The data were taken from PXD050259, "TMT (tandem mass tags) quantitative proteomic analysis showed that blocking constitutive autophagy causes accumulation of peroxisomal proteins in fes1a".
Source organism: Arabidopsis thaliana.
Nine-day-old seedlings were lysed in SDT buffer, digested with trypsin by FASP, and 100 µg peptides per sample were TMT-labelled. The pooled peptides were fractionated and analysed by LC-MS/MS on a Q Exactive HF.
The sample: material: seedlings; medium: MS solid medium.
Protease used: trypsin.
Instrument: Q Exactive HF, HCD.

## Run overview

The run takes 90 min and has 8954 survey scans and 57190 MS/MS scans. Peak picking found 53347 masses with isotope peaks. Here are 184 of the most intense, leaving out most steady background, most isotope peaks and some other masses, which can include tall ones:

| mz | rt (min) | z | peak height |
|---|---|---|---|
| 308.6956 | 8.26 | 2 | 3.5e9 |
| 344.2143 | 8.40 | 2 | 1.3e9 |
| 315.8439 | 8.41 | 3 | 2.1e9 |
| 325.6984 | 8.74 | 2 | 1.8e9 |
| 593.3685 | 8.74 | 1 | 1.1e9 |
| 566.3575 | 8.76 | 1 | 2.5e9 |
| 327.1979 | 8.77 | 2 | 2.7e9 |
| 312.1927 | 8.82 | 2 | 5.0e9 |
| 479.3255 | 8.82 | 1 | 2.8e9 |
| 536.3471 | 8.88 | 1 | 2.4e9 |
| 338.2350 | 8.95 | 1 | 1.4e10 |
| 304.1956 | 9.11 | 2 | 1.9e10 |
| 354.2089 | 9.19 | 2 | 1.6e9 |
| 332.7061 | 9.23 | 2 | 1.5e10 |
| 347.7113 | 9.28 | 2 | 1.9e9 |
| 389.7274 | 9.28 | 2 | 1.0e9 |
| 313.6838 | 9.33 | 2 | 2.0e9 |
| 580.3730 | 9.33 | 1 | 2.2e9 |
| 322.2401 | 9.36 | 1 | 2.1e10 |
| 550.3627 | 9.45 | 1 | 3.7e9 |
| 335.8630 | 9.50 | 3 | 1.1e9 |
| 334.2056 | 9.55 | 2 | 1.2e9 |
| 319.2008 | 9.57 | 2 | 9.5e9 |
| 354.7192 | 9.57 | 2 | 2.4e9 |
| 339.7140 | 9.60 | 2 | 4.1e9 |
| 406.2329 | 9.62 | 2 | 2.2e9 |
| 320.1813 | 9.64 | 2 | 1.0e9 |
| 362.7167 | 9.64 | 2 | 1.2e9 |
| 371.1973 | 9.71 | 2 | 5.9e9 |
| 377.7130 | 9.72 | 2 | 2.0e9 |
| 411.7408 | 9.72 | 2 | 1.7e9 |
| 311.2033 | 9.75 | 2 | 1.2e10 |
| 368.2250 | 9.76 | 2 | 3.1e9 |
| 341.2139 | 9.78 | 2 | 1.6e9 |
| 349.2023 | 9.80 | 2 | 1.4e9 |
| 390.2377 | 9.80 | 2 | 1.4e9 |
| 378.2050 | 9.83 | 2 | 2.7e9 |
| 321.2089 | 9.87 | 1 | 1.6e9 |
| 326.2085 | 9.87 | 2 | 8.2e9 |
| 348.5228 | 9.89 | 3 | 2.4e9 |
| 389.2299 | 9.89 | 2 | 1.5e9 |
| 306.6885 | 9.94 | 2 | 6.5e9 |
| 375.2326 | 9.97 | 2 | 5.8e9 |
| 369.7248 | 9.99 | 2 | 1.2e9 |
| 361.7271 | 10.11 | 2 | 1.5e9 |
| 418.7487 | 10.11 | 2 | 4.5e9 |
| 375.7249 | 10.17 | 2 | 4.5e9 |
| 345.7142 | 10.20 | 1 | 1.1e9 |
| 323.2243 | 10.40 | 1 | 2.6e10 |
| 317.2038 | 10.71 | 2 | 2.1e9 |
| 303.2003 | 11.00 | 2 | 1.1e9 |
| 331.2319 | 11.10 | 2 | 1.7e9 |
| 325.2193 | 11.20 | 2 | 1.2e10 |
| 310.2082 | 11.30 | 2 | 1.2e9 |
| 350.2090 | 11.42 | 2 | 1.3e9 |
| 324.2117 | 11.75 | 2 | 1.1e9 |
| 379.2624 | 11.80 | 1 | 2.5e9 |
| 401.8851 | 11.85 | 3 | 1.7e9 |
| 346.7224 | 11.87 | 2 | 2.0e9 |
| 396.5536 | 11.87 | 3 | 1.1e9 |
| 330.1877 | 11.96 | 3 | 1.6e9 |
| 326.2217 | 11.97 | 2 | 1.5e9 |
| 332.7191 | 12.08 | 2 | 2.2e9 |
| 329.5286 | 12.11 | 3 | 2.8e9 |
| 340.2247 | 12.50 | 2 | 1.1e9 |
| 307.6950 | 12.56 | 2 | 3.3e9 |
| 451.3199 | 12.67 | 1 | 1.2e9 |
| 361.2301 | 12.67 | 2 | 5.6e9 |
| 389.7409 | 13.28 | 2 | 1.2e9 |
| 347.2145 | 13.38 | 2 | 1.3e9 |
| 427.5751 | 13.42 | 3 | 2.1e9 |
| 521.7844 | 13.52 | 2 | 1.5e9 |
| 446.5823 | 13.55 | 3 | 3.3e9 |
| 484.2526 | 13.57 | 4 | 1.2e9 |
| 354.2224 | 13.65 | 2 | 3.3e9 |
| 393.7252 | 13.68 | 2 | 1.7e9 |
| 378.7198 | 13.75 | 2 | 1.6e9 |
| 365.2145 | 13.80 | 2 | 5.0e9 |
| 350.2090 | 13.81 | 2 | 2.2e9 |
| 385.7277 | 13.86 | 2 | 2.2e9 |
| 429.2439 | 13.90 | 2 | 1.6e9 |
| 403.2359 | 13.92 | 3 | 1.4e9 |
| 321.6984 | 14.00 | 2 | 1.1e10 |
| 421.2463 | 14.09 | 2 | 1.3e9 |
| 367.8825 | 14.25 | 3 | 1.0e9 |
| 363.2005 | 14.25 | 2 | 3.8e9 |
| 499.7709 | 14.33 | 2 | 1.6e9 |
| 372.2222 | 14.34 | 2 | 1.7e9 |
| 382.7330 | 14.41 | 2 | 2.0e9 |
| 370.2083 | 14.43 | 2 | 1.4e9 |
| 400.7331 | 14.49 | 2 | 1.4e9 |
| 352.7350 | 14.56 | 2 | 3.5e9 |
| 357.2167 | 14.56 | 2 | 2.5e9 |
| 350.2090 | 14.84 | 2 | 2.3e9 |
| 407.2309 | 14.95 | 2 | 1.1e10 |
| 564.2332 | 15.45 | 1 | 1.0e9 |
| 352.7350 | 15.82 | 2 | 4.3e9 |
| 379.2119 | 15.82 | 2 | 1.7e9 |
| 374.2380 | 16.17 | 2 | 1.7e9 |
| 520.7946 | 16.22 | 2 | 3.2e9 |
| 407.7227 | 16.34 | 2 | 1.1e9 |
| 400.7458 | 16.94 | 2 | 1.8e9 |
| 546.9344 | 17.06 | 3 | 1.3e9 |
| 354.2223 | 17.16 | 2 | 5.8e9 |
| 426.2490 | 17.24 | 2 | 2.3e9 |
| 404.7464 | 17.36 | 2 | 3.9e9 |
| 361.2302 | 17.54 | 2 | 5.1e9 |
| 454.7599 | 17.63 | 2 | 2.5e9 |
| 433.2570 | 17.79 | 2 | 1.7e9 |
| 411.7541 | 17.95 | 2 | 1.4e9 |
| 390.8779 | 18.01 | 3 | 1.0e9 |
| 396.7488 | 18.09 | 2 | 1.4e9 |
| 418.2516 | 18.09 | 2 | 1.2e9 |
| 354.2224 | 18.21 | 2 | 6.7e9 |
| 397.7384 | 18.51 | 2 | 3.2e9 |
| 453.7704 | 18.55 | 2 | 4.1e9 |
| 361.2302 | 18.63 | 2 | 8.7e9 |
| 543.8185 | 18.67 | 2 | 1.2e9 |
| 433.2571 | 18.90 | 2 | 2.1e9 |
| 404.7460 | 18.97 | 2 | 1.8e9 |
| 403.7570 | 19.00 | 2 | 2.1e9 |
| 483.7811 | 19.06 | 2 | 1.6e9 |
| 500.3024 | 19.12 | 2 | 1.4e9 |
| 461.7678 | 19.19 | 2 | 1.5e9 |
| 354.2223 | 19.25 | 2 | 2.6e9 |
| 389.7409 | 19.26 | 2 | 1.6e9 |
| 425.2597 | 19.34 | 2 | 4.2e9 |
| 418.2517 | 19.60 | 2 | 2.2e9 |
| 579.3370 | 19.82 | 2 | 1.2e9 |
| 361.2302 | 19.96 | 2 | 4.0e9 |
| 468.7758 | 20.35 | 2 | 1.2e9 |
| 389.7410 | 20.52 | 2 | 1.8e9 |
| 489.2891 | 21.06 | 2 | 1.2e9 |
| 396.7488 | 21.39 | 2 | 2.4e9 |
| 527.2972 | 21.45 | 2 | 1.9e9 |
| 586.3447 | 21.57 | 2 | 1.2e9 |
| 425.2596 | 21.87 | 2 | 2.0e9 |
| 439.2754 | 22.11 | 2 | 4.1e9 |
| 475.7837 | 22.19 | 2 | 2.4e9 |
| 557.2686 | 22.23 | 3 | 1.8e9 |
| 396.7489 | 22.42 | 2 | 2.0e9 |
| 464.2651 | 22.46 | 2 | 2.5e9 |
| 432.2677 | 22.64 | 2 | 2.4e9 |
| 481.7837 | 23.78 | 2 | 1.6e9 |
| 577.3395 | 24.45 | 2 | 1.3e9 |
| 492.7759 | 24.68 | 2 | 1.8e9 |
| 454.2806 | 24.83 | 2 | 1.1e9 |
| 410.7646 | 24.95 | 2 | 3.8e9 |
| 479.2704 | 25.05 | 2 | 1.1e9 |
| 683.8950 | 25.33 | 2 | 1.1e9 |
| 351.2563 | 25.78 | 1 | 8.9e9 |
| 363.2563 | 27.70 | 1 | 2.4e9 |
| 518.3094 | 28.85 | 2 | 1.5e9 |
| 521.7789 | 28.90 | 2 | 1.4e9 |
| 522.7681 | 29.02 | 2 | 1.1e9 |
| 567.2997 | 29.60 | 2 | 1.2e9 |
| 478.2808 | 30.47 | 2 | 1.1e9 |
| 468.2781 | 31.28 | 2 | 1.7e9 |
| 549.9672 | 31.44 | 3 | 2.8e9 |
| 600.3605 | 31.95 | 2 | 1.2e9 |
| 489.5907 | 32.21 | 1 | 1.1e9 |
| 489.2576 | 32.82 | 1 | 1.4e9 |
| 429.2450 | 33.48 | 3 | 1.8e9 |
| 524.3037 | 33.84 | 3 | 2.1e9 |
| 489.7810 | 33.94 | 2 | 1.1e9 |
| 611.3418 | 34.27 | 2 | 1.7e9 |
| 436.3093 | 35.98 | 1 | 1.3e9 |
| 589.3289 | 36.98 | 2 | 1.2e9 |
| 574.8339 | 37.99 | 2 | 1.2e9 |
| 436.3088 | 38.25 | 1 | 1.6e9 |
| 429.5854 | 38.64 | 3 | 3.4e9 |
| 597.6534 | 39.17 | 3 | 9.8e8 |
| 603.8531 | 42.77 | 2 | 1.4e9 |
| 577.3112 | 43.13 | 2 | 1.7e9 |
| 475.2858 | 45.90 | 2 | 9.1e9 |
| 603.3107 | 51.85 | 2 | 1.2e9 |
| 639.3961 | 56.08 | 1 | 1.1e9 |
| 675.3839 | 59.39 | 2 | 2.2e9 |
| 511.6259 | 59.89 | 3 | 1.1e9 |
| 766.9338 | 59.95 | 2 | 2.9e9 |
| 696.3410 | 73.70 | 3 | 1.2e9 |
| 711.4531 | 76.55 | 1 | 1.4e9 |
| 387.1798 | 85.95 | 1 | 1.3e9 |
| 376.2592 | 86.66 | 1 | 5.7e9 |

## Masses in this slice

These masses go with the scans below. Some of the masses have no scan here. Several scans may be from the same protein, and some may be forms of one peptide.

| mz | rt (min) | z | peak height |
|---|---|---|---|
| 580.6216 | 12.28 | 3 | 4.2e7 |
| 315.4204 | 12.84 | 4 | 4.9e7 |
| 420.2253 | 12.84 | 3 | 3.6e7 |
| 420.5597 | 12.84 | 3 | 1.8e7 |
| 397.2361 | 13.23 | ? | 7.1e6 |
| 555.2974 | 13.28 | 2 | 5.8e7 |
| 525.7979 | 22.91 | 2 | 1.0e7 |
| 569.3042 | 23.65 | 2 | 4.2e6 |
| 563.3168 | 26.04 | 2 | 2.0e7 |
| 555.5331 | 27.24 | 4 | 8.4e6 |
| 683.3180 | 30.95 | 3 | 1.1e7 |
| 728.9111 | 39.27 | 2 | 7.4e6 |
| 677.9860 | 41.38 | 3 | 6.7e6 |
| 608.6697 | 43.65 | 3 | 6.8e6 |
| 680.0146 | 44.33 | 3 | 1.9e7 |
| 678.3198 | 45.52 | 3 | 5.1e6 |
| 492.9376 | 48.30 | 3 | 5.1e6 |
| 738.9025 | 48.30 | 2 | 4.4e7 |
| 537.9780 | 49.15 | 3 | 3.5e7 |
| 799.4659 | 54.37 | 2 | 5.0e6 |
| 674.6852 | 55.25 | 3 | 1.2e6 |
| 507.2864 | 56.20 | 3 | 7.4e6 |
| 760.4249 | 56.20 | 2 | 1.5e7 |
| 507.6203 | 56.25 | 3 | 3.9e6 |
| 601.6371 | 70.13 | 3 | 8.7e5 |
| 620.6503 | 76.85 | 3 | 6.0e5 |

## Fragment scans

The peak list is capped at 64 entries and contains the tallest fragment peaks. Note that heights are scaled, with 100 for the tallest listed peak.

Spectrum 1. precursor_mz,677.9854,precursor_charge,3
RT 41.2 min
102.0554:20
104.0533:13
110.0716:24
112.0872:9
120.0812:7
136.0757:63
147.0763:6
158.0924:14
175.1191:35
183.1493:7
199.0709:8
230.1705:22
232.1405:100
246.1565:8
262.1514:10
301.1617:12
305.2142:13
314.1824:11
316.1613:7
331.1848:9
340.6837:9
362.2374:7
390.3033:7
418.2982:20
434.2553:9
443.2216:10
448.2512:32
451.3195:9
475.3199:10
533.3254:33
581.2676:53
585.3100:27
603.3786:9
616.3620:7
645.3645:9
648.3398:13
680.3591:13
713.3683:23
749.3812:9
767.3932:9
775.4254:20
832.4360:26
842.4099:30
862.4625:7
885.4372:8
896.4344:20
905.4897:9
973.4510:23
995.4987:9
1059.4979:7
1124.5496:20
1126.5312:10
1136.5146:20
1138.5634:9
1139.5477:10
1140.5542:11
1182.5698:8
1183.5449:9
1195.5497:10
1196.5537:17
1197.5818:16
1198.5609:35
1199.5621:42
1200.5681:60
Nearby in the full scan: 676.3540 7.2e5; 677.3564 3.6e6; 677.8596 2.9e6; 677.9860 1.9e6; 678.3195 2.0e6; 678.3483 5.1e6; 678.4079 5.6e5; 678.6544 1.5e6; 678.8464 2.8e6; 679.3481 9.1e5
Ions assigned: 102.0554: imm. E | 104.0533: imm. M | 110.0716: imm. H | 112.0872: imm. R-17 | 136.0757: imm. Y | 158.0924: y1-17 | 175.1191: y1 | 262.1514: y2 | 305.2142: intact tag | 390.3033: a1 | 418.2982: b1 | 448.2512: y4 | 533.3254: b2 | 585.3100: y5 | 616.3620: b3-64 | 680.3591: b3 | 713.3683: y6 | 749.3812: b4-18 | 767.3932: b4 | 832.4360: b5-64 | 842.4099: y7 | 896.4344: b5 | 973.4510: y8 | 995.4987: b6-64 | 1059.4979: b6 | 1136.5146: y9
ID: [+304.2071]-IDM[+15.9949]SEYMEQHSVSR (near certain, 99%)
Probable second peptide in the scan: [+304.2071]-GLQGDSFDGR, 2+, precursor 678.35. Ions: 232.1405: y2 | 475.3199: b2 | 581.2676: y5 | 603.3786: b3 | 775.4254: b5 | 862.4625: b6 | 1124.5496: b8

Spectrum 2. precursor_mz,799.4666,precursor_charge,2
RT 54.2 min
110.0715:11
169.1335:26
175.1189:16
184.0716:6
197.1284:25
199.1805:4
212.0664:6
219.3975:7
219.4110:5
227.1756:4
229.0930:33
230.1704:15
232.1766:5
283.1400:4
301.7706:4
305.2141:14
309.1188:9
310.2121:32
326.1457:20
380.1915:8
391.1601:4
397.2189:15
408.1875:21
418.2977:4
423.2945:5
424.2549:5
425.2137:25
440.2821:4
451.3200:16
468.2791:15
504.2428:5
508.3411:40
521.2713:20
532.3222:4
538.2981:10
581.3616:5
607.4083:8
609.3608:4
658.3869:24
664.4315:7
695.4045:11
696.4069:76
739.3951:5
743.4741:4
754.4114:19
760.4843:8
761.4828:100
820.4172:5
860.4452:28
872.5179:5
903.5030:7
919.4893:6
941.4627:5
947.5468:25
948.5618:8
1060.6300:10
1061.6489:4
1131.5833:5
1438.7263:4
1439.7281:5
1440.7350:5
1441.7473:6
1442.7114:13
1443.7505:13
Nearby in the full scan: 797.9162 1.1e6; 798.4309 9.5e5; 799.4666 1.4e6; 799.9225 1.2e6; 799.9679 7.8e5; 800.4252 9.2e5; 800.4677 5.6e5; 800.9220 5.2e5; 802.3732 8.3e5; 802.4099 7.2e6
Ions assigned: 169.1335: int(PV-28) | 197.1284: int(PV) | 199.1805: int(LI-28) | 212.0664: b2-17 | 227.1756: int(LI) | 229.0930: b2 | 305.2141: intact tag | 309.1188: b3-17 | 310.2121: int(PVL) | 326.1457: b3 | 397.2189: a4 | 408.1875: b4-17 | 423.2945: int(PVLI) | 424.2549: int(NPVL) | 425.2137: b4 | 451.3200: y1 | 508.3411: y2 | 521.2713: b5-17 | 538.2981: b5 | 607.4083: y3 | 609.3608: int(PVLIGE) | 664.4315: y4 | 761.4828: y5 | 820.4172: b8-17 | 872.5179: y6-18 | 947.5468: y7 | 1060.6300: y8
ID: NNPVLIGEPGVGK[+304.2071] (likely, 80%); NNPVIIGEPGVGK[+304.2071] (long shot, 15%)

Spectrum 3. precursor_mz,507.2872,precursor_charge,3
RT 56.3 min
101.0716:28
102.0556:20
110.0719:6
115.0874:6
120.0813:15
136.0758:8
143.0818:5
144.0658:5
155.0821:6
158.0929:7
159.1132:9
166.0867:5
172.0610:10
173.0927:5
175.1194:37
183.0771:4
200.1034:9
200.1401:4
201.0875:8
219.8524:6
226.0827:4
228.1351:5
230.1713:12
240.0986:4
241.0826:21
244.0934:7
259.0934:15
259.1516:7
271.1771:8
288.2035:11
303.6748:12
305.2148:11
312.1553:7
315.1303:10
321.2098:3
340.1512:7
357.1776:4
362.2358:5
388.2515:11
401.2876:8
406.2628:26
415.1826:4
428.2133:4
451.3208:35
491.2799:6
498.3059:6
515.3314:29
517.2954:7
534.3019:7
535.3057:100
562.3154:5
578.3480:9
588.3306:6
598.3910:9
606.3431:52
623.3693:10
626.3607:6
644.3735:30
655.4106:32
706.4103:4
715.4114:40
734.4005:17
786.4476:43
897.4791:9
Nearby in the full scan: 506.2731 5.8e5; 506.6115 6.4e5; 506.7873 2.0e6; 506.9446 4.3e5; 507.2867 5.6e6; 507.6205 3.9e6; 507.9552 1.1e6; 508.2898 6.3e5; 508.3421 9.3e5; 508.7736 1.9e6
Ions assigned: 101.0716: imm. Q | 102.0556: imm. E | 115.0874: int(AA-28) | 143.0818: int(AA) | 158.0929: y1-17 | 173.0927: int(EA-28) | 175.1194: y1 | 183.0771: int(EA-18) | 200.1034: int(AQ) | 200.1401: int(NL-28) | 201.0875: int(EA) | 226.0827: int(EN-18) | 228.1351: int(NL) | 244.0934: int(EN) | 271.1771: y2-17 | 288.2035: y2 | 305.2148: intact tag | 315.1303: int(AEN) | 357.1776: int(ENL) | 401.2876: y3 | 406.2628: b1 | 428.2133: int(AENL) | 498.3059: y4-17 | 515.3314: y4 | 517.2954: b2-18 | 535.3057: b2 | 578.3480: a3 | 588.3306: b3-18 | 606.3431: b3 | 626.3607: y5-18 | 644.3735: y5 | 706.4103: a4 | 715.4114: y6 | 734.4005: b4 | 786.4476: y7 | 897.4791: y8-17
ID: [+304.2071]-TEAQAAENLIR (near certain, 99%)

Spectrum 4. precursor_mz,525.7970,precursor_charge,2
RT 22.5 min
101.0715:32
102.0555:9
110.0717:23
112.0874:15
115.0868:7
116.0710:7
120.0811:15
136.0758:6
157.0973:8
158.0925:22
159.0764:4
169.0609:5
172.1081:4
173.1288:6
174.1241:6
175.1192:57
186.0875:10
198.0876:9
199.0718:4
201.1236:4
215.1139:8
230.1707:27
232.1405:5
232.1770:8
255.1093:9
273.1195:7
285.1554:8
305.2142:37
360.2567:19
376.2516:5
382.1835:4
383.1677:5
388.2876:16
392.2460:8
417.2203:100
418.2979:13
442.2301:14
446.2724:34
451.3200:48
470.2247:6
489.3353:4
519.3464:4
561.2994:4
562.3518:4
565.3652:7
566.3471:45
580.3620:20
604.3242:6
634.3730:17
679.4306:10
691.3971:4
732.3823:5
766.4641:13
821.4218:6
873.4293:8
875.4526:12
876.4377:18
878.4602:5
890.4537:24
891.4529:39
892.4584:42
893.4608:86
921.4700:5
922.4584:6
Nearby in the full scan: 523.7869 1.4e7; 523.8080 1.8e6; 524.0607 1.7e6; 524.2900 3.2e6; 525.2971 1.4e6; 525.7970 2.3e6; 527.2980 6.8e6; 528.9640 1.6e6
Ions assigned: 101.0715: imm. Q | 112.0874: imm. R-17 | 158.0925: y1-17 | 175.1192: y1 | 215.1139: y2-17 | 232.1405: y2 | 305.2142: intact tag | 417.2203: y4 | 418.2979: b1 | 519.3464: b2 | 634.3730: b3 | 691.3971: b4
ID: [+304.2071]-LTDGQGR (near certain, 98%)

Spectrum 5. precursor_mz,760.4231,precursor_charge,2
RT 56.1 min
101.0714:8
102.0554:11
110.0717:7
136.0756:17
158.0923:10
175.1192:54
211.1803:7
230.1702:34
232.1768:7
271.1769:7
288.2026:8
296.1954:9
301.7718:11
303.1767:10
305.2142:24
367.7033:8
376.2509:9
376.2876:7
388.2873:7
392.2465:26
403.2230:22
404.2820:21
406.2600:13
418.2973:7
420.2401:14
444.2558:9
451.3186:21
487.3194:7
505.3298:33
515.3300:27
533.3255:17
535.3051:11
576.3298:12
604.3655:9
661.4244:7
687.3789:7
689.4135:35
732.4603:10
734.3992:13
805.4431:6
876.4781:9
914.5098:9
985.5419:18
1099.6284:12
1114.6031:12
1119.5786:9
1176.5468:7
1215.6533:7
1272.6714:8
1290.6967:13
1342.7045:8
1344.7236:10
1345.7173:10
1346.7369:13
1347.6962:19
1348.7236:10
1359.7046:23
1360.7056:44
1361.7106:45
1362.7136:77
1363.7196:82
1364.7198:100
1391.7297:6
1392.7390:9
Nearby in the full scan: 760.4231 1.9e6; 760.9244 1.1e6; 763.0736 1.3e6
Same neutral mass as scan 3, at another charge and at about the same time. Recurring here: scan 3's b1, b2, b4, y1, y2 and y4.
Ions assigned: 101.0714: imm. Q | 102.0554: imm. E | 158.0923: y1-17 | 175.1192: y1 | 271.1769: y2-17 | 288.2026: y2 | 305.2142: intact tag | 406.2600: b1 | 515.3300: y4 | 535.3051: b2 | 734.3992: b4 | 805.4431: b5 | 876.4781: b6 | 914.5098: y8 | 985.5419: y9 | 1114.6031: y10 | 1119.5786: b8 | 1345.7173: b10
ID: [+304.2071]-TEAQAAENLIR (near certain, 99%)

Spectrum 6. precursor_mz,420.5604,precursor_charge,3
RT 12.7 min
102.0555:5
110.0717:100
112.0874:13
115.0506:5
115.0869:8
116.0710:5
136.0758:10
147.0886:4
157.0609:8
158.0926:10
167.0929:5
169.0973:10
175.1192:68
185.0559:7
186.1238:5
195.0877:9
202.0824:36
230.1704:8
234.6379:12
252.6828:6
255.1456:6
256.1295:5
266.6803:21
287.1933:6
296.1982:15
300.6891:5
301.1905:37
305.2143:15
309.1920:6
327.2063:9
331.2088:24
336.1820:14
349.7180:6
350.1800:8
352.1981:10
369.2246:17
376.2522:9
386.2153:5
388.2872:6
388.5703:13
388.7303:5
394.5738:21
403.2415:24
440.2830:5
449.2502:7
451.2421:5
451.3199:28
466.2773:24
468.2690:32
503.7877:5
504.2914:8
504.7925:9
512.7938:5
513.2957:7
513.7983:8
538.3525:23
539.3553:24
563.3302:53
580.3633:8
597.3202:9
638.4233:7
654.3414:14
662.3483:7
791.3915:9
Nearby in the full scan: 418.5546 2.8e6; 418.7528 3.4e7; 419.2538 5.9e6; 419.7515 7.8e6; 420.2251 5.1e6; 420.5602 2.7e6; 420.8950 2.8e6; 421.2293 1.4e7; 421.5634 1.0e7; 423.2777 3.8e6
Ions assigned: 102.0555: imm. E | 110.0717: imm. H | 112.0874: imm. R-17 | 136.0758: imm. Y | 158.0926: y1-17 | 175.1192: y1 | 234.6379: y4^2 | 305.2143: intact tag | 331.2088: y3 | 440.2830: a1 | 451.2421: y4-17 | 597.3202: b2 | 654.3414: b3 | 662.3483: y6
ID: [+304.2071]-YEGHHGVR via the M+1 peak (near certain, 99%)

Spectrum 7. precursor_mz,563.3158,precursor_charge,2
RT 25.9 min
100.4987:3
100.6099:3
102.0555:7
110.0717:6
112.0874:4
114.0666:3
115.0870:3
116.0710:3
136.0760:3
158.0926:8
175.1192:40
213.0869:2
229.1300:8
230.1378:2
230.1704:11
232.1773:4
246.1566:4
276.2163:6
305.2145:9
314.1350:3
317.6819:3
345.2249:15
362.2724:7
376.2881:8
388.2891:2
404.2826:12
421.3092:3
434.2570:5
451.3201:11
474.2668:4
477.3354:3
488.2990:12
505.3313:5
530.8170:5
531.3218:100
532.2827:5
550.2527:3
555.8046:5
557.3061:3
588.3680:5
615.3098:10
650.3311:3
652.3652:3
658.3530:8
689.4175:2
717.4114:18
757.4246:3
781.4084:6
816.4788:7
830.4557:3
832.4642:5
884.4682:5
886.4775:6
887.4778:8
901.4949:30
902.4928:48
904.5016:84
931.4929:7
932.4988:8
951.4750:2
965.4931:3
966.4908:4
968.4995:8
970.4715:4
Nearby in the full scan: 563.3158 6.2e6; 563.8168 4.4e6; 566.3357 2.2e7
Ions assigned: 102.0555: imm. E | 112.0874: imm. R-17 | 158.0926: y1-17 | 175.1192: y1 | 229.1300: y2-17 | 246.1566: y2 | 305.2145: intact tag | 345.2249: y3 | 376.2881: a1 | 404.2826: b1 | 474.2668: y4 | 477.3354: a2 | 505.3313: b2 | 531.3218: precursor-64^2 | 557.3061: y5-64 | 588.3680: b3-64 | 652.3652: b3 | 658.3530: y6-64 | 717.4114: b4-64 | 781.4084: b4 | 816.4788: b5-64
ID: [+304.2071]-VTM[+15.9949]EVAR (near certain, 99%)

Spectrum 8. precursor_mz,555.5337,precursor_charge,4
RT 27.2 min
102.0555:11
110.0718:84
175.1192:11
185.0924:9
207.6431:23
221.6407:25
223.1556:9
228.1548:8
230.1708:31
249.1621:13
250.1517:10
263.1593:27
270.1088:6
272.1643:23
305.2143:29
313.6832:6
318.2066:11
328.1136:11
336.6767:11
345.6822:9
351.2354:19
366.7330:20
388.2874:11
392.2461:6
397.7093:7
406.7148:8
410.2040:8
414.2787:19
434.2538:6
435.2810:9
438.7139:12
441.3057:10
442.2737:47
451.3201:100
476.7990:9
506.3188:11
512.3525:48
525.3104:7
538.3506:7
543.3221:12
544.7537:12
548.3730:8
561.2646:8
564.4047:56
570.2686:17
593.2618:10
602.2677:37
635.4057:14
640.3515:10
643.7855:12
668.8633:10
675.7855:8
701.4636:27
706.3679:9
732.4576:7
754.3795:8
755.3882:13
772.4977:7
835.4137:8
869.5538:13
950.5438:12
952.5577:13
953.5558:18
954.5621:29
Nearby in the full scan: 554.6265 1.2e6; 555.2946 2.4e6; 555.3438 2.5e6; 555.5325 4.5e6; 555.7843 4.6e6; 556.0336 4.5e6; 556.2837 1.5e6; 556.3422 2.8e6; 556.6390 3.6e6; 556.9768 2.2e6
Ions assigned: 102.0555: imm. E | 110.0718: imm. H | 221.6407: b1^2 | 263.1593: b2-18^2 | 270.1088: int(GPD) | 272.1643: b2^2 | 305.2143: intact tag | 328.1136: int(PDD) | 336.6767: b3-18^2 | 345.6822: b3^2 | 351.2354: y3^2 | 410.2040: b4^2 | 414.2787: a1 | 435.2810: y5^2 | 438.7139: b5^2 | 442.2737: b1 | 451.3201: y1 | 525.3104: b2-18 | 543.3221: b2 | 544.7537: b7^2 | 564.4047: y2 | 593.2618: b8-18^2 | 602.2677: b8^2 | 675.7855: b9^2 | 701.4636: y3 | 772.4977: y4 | 869.5538: y5
ID: [+304.2071]-HTM[+15.9949]EGPDDM[+15.9949]PAHIK[+304.2071] (near certain, 99%)

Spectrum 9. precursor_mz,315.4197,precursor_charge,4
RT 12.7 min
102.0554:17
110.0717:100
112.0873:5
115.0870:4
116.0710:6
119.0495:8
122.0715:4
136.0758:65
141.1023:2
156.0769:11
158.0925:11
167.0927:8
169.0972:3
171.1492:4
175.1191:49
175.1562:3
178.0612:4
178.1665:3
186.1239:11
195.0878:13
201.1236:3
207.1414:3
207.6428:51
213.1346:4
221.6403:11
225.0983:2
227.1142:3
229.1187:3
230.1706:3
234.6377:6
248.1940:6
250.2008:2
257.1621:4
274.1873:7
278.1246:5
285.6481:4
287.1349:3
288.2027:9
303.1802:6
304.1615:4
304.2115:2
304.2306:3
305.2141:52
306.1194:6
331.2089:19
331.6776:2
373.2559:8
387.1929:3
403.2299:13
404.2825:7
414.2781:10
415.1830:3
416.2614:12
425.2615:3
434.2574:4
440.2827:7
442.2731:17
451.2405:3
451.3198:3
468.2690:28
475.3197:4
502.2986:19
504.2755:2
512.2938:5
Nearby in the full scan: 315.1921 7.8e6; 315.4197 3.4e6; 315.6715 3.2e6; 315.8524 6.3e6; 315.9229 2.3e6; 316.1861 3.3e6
Ions assigned: 102.0554: imm. E | 110.0717: imm. H | 112.0873: imm. R-17 | 136.0758: imm. Y | 158.0925: y1-17 | 167.0927: int(GH-28) | 175.1191: y1 | 195.0878: int(GH) | 234.6377: y4^2 | 257.1621: y2-17 | 274.1873: y2 | 305.2141: intact tag | 331.2089: y3 | 331.6776: y6^2 | 440.2827: a1 | 451.2405: y4-17
ID: [+304.2071]-YEGHHGVR (near certain, 99%)

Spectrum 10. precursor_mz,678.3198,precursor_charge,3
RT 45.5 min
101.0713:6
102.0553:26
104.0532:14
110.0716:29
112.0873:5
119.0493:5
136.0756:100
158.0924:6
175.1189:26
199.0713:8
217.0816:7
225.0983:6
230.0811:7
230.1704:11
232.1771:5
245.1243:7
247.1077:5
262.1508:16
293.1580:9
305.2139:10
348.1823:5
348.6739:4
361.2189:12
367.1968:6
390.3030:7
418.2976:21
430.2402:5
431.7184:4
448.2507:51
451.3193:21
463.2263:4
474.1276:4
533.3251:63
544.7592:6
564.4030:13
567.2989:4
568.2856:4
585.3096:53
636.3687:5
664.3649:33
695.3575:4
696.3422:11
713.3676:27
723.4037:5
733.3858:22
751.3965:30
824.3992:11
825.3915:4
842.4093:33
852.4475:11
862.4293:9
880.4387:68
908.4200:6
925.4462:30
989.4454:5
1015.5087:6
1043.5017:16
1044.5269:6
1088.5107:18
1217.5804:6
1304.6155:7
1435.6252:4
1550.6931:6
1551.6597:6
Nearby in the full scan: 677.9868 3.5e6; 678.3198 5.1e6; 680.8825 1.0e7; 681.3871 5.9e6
Ions assigned: 101.0713: imm. Q | 102.0553: imm. E | 104.0532: imm. M | 110.0716: imm. H | 112.0873: imm. R-17 | 136.0756: imm. Y | 158.0924: y1-17 | 175.1189: y1 | 199.0713: int(SE-18) | 217.0816: int(SE) | 225.0983: int(HS) | 245.1243: y2-17 | 262.1508: y2 | 293.1580: y5^2 | 305.2139: intact tag | 348.1823: y6-18^2 | 348.6739: y6-17^2 | 361.2189: y3 | 390.3030: a1 | 418.2976: b1 | 430.2402: y4-18 | 448.2507: y4 | 533.3251: b2 | 567.2989: y5-18 | 568.2856: y5-17 | 585.3096: y5 | 636.3687: a3 | 664.3649: b3 | 695.3575: y6-18 | 696.3422: y6-17 | 713.3676: y6 | 723.4037: a4 | 733.3858: b4-18 | 751.3965: b4 | 824.3992: y7-18 | 825.3915: y7-17 | 842.4093: y7 | 852.4475: a5 | 862.4293: b5-18 | 880.4387: b5 | 925.4462: y8-64 | 989.4454: y8 | 1015.5087: a6 | 1043.5017: b6 | 1088.5107: y9-64 | 1435.6252: y12-64
ID: [+304.2071]-IDMSEYM[+15.9949]EQHSVSR via the M+1 peak (near certain, 99%)

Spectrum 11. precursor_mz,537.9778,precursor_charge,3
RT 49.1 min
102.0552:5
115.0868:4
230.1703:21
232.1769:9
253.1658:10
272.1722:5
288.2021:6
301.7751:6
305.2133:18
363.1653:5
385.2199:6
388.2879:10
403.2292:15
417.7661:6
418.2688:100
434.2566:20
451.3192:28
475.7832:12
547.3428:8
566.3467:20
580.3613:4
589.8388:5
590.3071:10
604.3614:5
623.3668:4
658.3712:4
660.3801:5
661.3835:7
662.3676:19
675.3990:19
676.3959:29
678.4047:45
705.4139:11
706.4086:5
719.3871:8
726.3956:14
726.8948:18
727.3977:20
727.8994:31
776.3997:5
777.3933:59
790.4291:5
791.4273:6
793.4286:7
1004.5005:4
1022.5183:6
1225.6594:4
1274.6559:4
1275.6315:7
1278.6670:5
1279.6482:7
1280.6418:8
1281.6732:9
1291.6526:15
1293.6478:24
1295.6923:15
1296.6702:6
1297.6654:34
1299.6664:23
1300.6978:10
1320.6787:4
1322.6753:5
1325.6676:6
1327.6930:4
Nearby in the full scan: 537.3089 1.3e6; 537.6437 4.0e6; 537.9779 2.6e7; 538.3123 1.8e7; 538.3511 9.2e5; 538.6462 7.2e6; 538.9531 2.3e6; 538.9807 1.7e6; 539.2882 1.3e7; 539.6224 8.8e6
Ions assigned: 102.0552: imm. E | 305.2133: intact tag | 385.2199: int(DLR) | 418.2688: y4^2 | 434.2566: b1 | 451.3192: y1 | 475.7832: y5^2 | 547.3428: b2 | 566.3467: y2 | 589.8388: y7^2 | 662.3676: b3 | 705.4139: y3-17 | 777.3933: b4
ID: [+304.2071]-ELDDLRDK[+304.2071] (near certain, 99%)

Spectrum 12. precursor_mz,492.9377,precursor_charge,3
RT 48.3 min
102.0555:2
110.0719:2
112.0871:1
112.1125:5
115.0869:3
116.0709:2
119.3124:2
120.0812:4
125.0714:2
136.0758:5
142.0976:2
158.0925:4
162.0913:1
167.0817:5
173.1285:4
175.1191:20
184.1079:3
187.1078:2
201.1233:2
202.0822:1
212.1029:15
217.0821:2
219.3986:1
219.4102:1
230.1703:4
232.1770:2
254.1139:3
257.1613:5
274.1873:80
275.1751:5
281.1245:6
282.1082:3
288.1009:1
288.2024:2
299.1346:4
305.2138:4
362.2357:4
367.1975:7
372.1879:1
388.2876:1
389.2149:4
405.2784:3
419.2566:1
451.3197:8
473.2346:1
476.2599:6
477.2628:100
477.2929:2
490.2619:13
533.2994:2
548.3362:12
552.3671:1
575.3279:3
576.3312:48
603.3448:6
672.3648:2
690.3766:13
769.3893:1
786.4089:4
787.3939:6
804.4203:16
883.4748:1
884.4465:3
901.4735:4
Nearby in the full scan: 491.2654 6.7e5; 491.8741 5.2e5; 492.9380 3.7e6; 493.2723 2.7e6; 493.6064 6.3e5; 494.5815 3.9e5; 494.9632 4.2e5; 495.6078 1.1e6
Ions assigned: 112.0871: imm. R-17 | 158.0925: y1-17 | 173.1285: int(SL-28) | 175.1191: y1 | 184.1079: int(PN-28) | 201.1233: int(SL) | 202.0822: int(NS) | 212.1029: int(PN) | 217.0821: int(TD) | 257.1613: y2-17 | 274.1873: y2 | 281.1245: int(PNS-18) | 299.1346: int(PNS) | 305.2138: intact tag | 362.2357: b1 | 372.1879: y3-17 | 389.2149: y3 | 473.2346: y4-17 | 477.2628: b2 | 490.2619: y4 | 548.3362: a3 | 576.3312: b3 | 603.3448: y5 | 672.3648: y6-18 | 690.3766: y6 | 786.4089: y7-18 | 787.3939: y7-17 | 804.4203: y7 | 884.4465: y8-17 | 901.4735: y8
ID: [+304.2071]-GDVPNSLTDVR (near certain, 99%)

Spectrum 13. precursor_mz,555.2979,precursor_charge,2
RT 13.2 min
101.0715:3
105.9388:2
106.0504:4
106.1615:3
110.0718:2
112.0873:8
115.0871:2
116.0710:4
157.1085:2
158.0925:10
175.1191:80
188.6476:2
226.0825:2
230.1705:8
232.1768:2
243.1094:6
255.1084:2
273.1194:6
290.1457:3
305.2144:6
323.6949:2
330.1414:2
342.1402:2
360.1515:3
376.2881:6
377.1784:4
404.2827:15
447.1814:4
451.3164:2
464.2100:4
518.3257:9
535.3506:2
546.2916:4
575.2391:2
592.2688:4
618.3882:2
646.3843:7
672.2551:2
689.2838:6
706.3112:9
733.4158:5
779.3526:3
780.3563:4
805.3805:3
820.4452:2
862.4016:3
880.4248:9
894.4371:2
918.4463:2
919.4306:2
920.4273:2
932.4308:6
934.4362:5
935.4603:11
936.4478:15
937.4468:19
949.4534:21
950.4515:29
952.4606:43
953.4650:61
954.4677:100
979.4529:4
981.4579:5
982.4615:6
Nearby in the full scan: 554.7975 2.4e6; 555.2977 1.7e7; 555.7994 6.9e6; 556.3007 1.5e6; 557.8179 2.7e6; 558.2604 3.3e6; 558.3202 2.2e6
Ions assigned: 101.0715: imm. Q | 112.0873: imm. R-17 | 157.1085: y1-18 | 158.0925: y1-17 | 175.1191: y1 | 273.1194: y2-17 | 290.1457: y2 | 305.2144: intact tag | 330.1414: int(NQS) | 360.1515: y3-17 | 376.2881: a1 | 377.1784: y3 | 404.2827: b1 | 447.1814: y4-17 | 464.2100: y4 | 518.3257: b2 | 546.2916: precursor-18^2 | 575.2391: y5-17 | 592.2688: y5 | 618.3882: a3 | 646.3843: b3 | 689.2838: y6-17 | 706.3112: y6 | 733.4158: b4 | 820.4452: b5 | 918.4463: b6-17
ID: [+304.2071]-VNQSSDR (near certain, 99%)

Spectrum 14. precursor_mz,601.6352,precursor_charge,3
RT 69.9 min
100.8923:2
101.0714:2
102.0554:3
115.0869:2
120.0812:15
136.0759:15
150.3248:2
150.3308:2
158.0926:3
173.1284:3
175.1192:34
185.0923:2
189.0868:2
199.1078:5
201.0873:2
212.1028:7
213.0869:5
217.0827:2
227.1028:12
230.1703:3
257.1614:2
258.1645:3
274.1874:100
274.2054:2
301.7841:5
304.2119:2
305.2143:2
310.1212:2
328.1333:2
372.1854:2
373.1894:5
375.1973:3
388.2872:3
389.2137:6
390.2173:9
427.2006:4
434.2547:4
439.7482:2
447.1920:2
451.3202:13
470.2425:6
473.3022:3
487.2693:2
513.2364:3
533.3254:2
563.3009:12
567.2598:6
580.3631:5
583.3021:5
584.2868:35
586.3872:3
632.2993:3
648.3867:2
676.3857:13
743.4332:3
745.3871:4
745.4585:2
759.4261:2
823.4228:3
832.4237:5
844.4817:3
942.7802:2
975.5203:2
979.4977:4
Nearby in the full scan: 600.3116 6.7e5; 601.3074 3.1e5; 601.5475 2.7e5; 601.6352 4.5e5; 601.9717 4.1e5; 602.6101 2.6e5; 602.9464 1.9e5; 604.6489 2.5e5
Ions assigned: 101.0714: imm. Q | 102.0554: imm. E | 120.0812: imm. F | 158.0926: y1-17 | 175.1192: y1 | 305.2143: intact tag | 373.1894: y6^2 | 375.1973: y3 | 434.2547: b1 | 563.3009: b2 | 632.2993: y5 | 648.3867: a3 | 676.3857: b3 | 745.3871: y6 | 759.4261: b4-64 | 823.4228: b4 | 832.4237: y7 | 979.4977: y8
ID: [+304.2071]-EELM[+15.9949]FSLQEAER via the M+1 peak (near certain, 99%)

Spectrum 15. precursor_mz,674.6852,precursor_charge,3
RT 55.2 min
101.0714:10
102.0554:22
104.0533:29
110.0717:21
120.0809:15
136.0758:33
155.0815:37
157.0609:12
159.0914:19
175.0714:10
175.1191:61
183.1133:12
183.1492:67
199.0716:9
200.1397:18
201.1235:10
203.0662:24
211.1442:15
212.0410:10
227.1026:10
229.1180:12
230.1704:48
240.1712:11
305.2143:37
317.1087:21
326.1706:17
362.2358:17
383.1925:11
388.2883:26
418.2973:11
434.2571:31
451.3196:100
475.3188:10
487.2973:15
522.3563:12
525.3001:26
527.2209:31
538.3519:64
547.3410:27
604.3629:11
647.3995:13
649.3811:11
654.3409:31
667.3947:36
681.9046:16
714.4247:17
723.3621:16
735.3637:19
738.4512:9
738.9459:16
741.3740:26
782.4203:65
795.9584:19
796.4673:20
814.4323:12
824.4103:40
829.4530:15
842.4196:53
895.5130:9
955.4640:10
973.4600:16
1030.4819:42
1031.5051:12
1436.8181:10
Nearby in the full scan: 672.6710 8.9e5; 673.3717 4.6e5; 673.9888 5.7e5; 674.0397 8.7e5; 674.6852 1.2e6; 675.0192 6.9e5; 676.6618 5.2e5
Ions assigned: 102.0554: imm. E | 104.0533: imm. M | 136.0758: imm. Y | 155.0815: int(GP) | 183.1492: int(PI-28) | 201.1235: int(ID-28) | 211.1442: int(PI) | 229.1180: int(ID) | 305.2143: intact tag | 326.1706: int(PID) | 362.2358: b1 | 383.1925: int(GPID) | 451.3196: y1 | 525.3001: b2 | 538.3519: y2 | 649.3811: y3-18 | 654.3409: b3 | 667.3947: y3 | 723.3621: b4-18 | 741.3740: b4 | 782.4203: y4 | 824.4103: b5-18 | 842.4196: b5 | 895.5130: y5 | 973.4600: b6 | 1030.4819: b7
ID: [+304.2071]-GYESTMGPIDESK[+304.2071] (near certain, 99%)

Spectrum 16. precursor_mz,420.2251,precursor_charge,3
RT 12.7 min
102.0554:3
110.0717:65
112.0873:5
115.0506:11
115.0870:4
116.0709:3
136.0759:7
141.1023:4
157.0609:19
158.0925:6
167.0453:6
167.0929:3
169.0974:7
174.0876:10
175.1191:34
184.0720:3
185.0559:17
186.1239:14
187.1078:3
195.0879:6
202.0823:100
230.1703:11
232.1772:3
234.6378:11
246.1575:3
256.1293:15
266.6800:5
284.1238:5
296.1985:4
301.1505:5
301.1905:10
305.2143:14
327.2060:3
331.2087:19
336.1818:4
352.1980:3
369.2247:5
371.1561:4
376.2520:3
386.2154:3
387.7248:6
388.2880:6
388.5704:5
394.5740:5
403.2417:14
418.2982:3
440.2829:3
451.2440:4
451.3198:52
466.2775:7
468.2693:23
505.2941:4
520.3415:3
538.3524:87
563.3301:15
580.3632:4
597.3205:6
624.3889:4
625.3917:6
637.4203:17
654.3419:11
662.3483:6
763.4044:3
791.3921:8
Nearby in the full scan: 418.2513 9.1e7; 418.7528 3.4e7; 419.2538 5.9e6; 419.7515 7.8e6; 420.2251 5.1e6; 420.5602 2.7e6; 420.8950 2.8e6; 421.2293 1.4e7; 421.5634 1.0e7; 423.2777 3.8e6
Same neutral mass as scan 9, in a different charge state and at about the same time. Shared peaks include that scan's y1, y3 and y4^2.
Ions assigned: 102.0554: imm. E | 110.0717: imm. H | 112.0873: imm. R-17 | 136.0759: imm. Y | 158.0925: y1-17 | 175.1191: y1 | 234.6378: y4^2 | 305.2143: intact tag | 331.2087: y3 | 440.2829: a1 | 451.2440: y4-17 | 597.3205: b2 | 654.3419: b3 | 662.3483: y6
ID: [+304.2071]-YEGHHGVR (near certain, 99%)

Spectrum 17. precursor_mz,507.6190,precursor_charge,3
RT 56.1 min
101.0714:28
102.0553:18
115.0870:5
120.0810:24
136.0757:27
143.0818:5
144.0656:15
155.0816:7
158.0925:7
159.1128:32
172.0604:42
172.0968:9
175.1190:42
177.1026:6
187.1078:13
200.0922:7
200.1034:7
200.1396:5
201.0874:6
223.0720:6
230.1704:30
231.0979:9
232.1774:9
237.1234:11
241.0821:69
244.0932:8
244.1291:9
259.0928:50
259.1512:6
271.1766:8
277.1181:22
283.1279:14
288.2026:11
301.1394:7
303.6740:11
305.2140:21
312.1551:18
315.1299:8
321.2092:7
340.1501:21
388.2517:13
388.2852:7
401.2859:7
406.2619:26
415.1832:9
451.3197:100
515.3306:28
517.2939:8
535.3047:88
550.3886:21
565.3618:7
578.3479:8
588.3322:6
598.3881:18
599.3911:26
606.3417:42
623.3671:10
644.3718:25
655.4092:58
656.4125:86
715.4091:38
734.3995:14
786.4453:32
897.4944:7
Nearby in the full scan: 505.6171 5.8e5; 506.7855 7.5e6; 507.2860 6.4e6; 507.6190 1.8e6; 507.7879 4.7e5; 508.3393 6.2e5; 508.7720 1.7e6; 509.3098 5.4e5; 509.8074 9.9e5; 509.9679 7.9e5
Ions assigned: 101.0714: imm. Q | 102.0553: imm. E | 158.0925: y1-17 | 175.1190: y1 | 271.1766: y2-17 | 288.2026: y2 | 305.2140: intact tag | 315.1299: int(AEN) | 401.2859: y3 | 406.2619: b1 | 515.3306: y4 | 517.2939: b2-18 | 535.3047: b2 | 578.3479: a3 | 588.3322: b3-18 | 606.3417: b3 | 644.3718: y5 | 715.4091: y6 | 734.3995: b4 | 786.4453: y7
ID: [+304.2071]-TEAQAAENLIR via the M+1 peak (near certain, 99%)

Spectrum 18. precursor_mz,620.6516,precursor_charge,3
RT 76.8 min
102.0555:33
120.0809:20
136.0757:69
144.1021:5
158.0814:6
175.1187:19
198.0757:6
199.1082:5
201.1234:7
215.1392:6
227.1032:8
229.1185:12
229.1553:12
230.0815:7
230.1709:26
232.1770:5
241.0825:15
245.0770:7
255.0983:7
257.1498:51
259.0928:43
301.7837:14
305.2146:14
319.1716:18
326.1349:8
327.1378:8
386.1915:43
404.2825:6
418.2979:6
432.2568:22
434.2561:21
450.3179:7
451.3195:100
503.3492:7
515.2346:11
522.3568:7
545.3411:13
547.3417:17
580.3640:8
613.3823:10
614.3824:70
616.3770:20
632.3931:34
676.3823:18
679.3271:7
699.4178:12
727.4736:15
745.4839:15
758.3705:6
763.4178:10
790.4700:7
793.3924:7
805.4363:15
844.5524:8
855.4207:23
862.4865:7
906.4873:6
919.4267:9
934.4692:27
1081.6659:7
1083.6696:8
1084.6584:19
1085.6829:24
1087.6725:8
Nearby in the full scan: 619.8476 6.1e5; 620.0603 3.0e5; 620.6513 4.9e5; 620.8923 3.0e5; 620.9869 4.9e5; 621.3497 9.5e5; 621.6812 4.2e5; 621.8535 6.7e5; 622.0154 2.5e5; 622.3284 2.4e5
Ions assigned: 102.0555: imm. E | 136.0757: imm. Y | 175.1187: y1 | 305.2146: intact tag | 319.1716: y3 | 432.2568: y4 | 434.2561: b1 | 545.3411: y5 | 547.3417: b2 | 616.3770: y6 | 676.3823: b3 | 699.4178: y7-64 | 763.4178: y7 | 805.4363: b4 | 934.4692: b5
ID: [+304.2071]-ELEEEYM[+15.9949]ALIGSR (near certain, 99%)

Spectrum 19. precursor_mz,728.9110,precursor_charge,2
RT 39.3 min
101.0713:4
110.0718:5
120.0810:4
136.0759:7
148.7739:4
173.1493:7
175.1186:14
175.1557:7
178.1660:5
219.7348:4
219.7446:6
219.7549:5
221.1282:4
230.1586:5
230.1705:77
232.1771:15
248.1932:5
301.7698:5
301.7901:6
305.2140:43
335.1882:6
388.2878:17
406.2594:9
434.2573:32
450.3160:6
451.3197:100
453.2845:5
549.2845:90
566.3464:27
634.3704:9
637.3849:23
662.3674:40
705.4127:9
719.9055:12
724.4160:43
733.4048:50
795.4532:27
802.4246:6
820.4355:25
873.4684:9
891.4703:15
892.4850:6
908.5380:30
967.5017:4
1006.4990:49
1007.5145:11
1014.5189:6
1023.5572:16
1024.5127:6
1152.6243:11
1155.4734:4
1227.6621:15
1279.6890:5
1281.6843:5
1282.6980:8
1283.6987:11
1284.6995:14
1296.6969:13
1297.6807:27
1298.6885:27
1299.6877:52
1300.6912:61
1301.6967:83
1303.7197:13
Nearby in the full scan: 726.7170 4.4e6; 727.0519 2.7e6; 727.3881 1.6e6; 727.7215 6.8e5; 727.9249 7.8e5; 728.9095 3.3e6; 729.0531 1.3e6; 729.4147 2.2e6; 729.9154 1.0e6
Ions assigned: 305.2140: intact tag | 406.2594: a1 | 434.2573: b1 | 451.3197: y1 | 549.2845: b2 | 566.3464: y2 | 634.3704: a3 | 637.3849: y3 | 662.3674: b3 | 705.4127: a4 | 719.9055: precursor-18^2 | 724.4160: y4 | 733.4048: b4 | 795.4532: y5 | 802.4246: b5-18 | 820.4355: b5 | 873.4684: b6-18 | 891.4703: b6 | 908.5380: y6 | 1006.4990: b7 | 1023.5572: y7
ID: [+304.2071]-EDLASADK[+304.2071] (near certain, 99%)

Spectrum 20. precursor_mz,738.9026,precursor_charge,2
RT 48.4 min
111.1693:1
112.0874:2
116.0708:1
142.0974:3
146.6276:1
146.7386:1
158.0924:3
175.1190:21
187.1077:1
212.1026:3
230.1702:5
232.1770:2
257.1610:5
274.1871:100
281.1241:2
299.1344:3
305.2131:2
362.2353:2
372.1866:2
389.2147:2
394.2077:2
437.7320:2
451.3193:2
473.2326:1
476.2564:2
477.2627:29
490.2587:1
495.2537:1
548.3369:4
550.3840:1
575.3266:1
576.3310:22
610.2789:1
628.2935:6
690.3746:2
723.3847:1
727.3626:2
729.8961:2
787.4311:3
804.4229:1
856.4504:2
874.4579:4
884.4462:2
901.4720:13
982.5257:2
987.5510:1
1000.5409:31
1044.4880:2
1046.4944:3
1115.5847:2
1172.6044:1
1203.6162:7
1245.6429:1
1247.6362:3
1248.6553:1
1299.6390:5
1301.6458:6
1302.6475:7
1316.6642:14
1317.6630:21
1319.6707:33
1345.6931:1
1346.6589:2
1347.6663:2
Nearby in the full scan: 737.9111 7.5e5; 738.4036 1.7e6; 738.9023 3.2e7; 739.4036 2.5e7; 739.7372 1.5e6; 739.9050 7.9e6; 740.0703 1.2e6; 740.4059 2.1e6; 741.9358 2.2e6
Same neutral mass as scan 12, in a different charge state and at about the same time. The peaks in common include scan 12's b3, y1, y2, y3, y4, y6, y7 and y8.
Ions assigned: 112.0874: imm. R-17 | 158.0924: y1-17 | 175.1190: y1 | 212.1026: int(PN) | 257.1610: y2-17 | 274.1871: y2 | 281.1241: int(PNS-18) | 299.1344: int(PNS) | 305.2131: intact tag | 362.2353: b1 | 372.1866: y3-17 | 389.2147: y3 | 473.2326: y4-17 | 477.2627: b2 | 490.2587: y4 | 548.3369: a3 | 576.3310: b3 | 628.2935: int(PNSLTD) | 690.3746: y6 | 729.8961: precursor-18^2 | 787.4311: b5 | 804.4229: y7 | 856.4504: b6-18 | 874.4579: b6 | 884.4462: y8-17 | 901.4720: y8 | 982.5257: y9-18 | 987.5510: b7 | 1000.5409: y9 | 1203.6162: b9
ID: [+304.2071]-GDVPNSLTDVR (near certain, 99%)

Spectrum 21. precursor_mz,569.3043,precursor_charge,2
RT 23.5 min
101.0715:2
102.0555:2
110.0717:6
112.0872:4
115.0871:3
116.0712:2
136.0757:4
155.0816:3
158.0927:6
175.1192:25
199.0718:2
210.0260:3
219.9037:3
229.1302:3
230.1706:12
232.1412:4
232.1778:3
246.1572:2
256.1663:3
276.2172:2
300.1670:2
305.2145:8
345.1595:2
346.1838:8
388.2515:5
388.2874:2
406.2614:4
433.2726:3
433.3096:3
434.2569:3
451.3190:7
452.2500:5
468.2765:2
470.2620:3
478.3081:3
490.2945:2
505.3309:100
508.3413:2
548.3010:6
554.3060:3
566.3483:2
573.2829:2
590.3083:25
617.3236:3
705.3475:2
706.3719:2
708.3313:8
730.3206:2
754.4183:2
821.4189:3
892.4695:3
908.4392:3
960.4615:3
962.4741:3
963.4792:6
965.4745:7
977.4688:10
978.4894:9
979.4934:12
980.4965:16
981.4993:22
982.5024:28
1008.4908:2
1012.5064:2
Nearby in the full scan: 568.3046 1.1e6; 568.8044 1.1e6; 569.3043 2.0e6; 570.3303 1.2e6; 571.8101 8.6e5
Ions assigned: 101.0715: imm. Q | 112.0872: imm. R-17 | 158.0927: y1-17 | 175.1192: y1 | 229.1302: y2-17 | 246.1572: y2 | 256.1663: int(LAA) | 300.1670: y3-17 | 305.2145: intact tag | 345.1595: int(C[+57.0215]LA) | 433.2726: b1 | 548.3010: b2 | 573.2829: y5-17 | 590.3083: y5 | 705.3475: y6 | 708.3313: b3 | 821.4189: b4 | 892.4695: b5 | 963.4792: b6
ID: [+304.2071]-QDC[+57.0215]LAAR (near certain, 99%)

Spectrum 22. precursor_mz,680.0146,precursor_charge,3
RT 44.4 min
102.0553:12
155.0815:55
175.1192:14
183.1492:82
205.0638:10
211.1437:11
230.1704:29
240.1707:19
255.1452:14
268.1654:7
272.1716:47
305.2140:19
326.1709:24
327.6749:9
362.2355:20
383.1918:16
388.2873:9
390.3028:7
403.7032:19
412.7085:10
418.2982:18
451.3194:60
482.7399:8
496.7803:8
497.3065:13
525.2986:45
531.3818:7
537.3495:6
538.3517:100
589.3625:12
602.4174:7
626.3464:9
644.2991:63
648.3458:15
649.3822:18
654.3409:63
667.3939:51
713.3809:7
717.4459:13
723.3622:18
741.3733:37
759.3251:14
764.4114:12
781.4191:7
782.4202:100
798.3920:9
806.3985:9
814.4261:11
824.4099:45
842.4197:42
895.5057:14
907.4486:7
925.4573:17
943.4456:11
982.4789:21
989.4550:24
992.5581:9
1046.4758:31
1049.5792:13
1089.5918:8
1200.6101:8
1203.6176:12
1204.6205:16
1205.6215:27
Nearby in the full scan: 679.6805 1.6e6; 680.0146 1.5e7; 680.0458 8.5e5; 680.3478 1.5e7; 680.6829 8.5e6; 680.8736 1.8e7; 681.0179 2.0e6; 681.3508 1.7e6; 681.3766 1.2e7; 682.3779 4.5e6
Against scan 15, this peptide measures about 15.99 Da heavier. The peaks in common include that scan's b3, b4, b5, y1, y2, y3, y4 and y5. Shifted by that mass: scan 15's b6 to 989.4550, b7 to 1046.4758.
Ions assigned: 102.0553: imm. E | 155.0815: int(GP) | 183.1492: int(PI-28) | 205.0638: int(M[+15.9949]G) | 211.1437: int(PI) | 268.1654: int(GPI) | 305.2140: intact tag | 326.1709: int(PID) | 362.2355: b1 | 383.1918: int(GPID) | 451.3194: y1 | 496.7803: y6^2 | 497.3065: a2 | 525.2986: b2 | 538.3517: y2 | 626.3464: a3 | 649.3822: y3-18 | 654.3409: b3 | 667.3939: y3 | 713.3809: a4 | 723.3622: b4-18 | 741.3733: b4 | 764.4114: y4-18 | 782.4202: y4 | 814.4261: a5 | 824.4099: b5-18 | 842.4197: b5 | 895.5057: y5 | 925.4573: b6-64 | 982.4789: b7-64 | 989.4550: b6 | 992.5581: y6 | 1046.4758: b7 | 1049.5792: y7
ID: [+304.2071]-GYESTM[+15.9949]GPIDESK[+304.2071] (near certain, 99%)

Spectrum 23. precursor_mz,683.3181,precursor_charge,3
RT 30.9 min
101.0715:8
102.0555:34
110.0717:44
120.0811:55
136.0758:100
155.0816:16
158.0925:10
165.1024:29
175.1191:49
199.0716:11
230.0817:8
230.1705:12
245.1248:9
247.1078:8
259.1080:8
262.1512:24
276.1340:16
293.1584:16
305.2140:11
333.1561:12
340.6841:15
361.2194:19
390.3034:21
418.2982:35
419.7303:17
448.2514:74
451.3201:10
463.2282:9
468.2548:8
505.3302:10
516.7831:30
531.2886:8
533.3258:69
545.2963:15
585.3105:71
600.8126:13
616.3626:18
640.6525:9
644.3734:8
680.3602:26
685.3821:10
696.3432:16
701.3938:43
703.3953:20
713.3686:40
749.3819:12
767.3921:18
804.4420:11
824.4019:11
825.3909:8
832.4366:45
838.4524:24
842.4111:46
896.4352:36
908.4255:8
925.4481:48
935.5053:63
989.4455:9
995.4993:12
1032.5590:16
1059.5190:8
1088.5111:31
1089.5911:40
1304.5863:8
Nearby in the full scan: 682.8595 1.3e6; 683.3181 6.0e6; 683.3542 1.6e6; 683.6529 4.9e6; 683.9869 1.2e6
Relative to scan 1, this peptide measures about 16.00 Da heavier. Shared peaks include that scan's b4, b5, y1, y2, y4, y5, y6 and y7. Moved by the same mass: that scan's y8 to 989.4455.
Ions assigned: 101.0715: imm. Q | 102.0555: imm. E | 110.0717: imm. H | 136.0758: imm. Y | 158.0925: y1-17 | 175.1191: y1 | 245.1248: y2-17 | 262.1512: y2 | 293.1584: y5^2 | 305.2140: intact tag | 361.2194: y3 | 390.3034: a1 | 418.2982: b1 | 448.2514: y4 | 505.3302: a2 | 533.3258: b2 | 585.3105: y5 | 616.3626: b3-64 | 680.3602: b3 | 696.3432: y6-17 | 703.3953: b4-64 | 713.3686: y6 | 749.3819: b4-18 | 767.3921: b4 | 824.4019: y7-18 | 825.3909: y7-17 | 832.4366: b5-64 | 842.4111: y7 | 896.4352: b5 | 925.4481: y8-64 | 989.4455: y8 | 995.4993: b6-64 | 1088.5111: y9-64 | 1304.5863: y11-64
ID: [+304.2071]-IDM[+15.9949]SEYM[+15.9949]EQHSVSR (near certain, 99%)

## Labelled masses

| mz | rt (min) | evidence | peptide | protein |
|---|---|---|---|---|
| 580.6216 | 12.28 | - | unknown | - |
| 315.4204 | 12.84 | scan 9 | [+304.2071]-YEGHHGVR | CLPB1 (or a close relative) |
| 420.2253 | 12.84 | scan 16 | [+304.2071]-YEGHHGVR | CLPB1 (or a close relative) |
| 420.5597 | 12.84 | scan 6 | [+304.2071]-YEGHHGVR via the M+1 peak | CLPB1 (or a close relative) |
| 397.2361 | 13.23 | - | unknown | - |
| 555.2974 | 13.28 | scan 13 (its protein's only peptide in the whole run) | [+304.2071]-VNQSSDR | RPN13 (rests on one peptide) |
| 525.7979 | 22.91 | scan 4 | [+304.2071]-LTDGQGR | CLPB1 |
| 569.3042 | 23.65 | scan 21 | [+304.2071]-QDC[+57.0215]LAAR | FZL |
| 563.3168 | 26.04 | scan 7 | [+304.2071]-VTM[+15.9949]EVAR | CLPB1 |
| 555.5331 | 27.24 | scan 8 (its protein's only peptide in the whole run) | [+304.2071]-HTM[+15.9949]EGPDDM[+15.9949]PAHIK[+304.2071] | hypothetical protein (A0A7G2DV10) (rests on one peptide) |
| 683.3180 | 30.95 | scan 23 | [+304.2071]-IDM[+15.9949]SEYM[+15.9949]EQHSVSR | CLPB1 |
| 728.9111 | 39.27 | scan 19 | [+304.2071]-EDLASADK[+304.2071] | FZL |
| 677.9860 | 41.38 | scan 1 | [+304.2071]-IDM[+15.9949]SEYMEQHSVSR | CLPB1 |
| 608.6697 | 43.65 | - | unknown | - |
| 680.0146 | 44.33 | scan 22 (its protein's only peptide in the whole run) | [+304.2071]-GYESTM[+15.9949]GPIDESK[+304.2071] | SBT1.7 (rests on one peptide) |
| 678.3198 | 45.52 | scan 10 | [+304.2071]-IDMSEYM[+15.9949]EQHSVSR via the M+1 peak | CLPB1 |
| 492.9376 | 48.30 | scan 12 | [+304.2071]-GDVPNSLTDVR | CLPB1 |
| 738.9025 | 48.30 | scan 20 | [+304.2071]-GDVPNSLTDVR | CLPB1 |
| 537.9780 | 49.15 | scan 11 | [+304.2071]-ELDDLRDK[+304.2071] | CLPB1 (or a close relative) |
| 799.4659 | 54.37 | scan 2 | NNPVLIGEPGVGK[+304.2071] (I or L uncertain) | CLPB1 (or a close relative) |
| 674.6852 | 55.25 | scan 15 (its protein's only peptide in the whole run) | [+304.2071]-GYESTMGPIDESK[+304.2071] | SBT1.7 (rests on one peptide) |
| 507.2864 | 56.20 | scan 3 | [+304.2071]-TEAQAAENLIR | K19E20.8 |
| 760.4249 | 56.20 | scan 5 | [+304.2071]-TEAQAAENLIR | K19E20.8 |
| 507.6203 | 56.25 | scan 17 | [+304.2071]-TEAQAAENLIR via the M+1 peak | K19E20.8 |
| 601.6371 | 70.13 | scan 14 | [+304.2071]-EELM[+15.9949]FSLQEAER via the M+1 peak | CLPB1 |
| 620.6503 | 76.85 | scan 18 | [+304.2071]-ELEEEYM[+15.9949]ALIGSR | K19E20.8 |

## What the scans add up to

- Scans 1, 2, 4, 6, 7, 9, 10, 11, 12, 14, 16, 20 and 23: 8 peptides of Chaperone protein ClpB1 (CLPB1, P42730). These scans cover residues 201-213, 227-237, 358-365, 448-455, 481-492, 633-646, 700-706 and 734-740 of its 911 residues. 3 of the peptides could also come from a close relative.
- Scans 3, 5, 17 and 18: 2 peptides of Uncharacterized protein At5g48960; K19E20.8 (K19E20.8, Q8W4J4). These scans cover residues 138-148 and 487-499 of its 642 residues.
- Scans 19 and 21: 2 peptides of Probable transmembrane GTPase FZO-like, chloroplastic (FZL, Q1KPV0). These scans cover residues 601-615 of its 912 residues.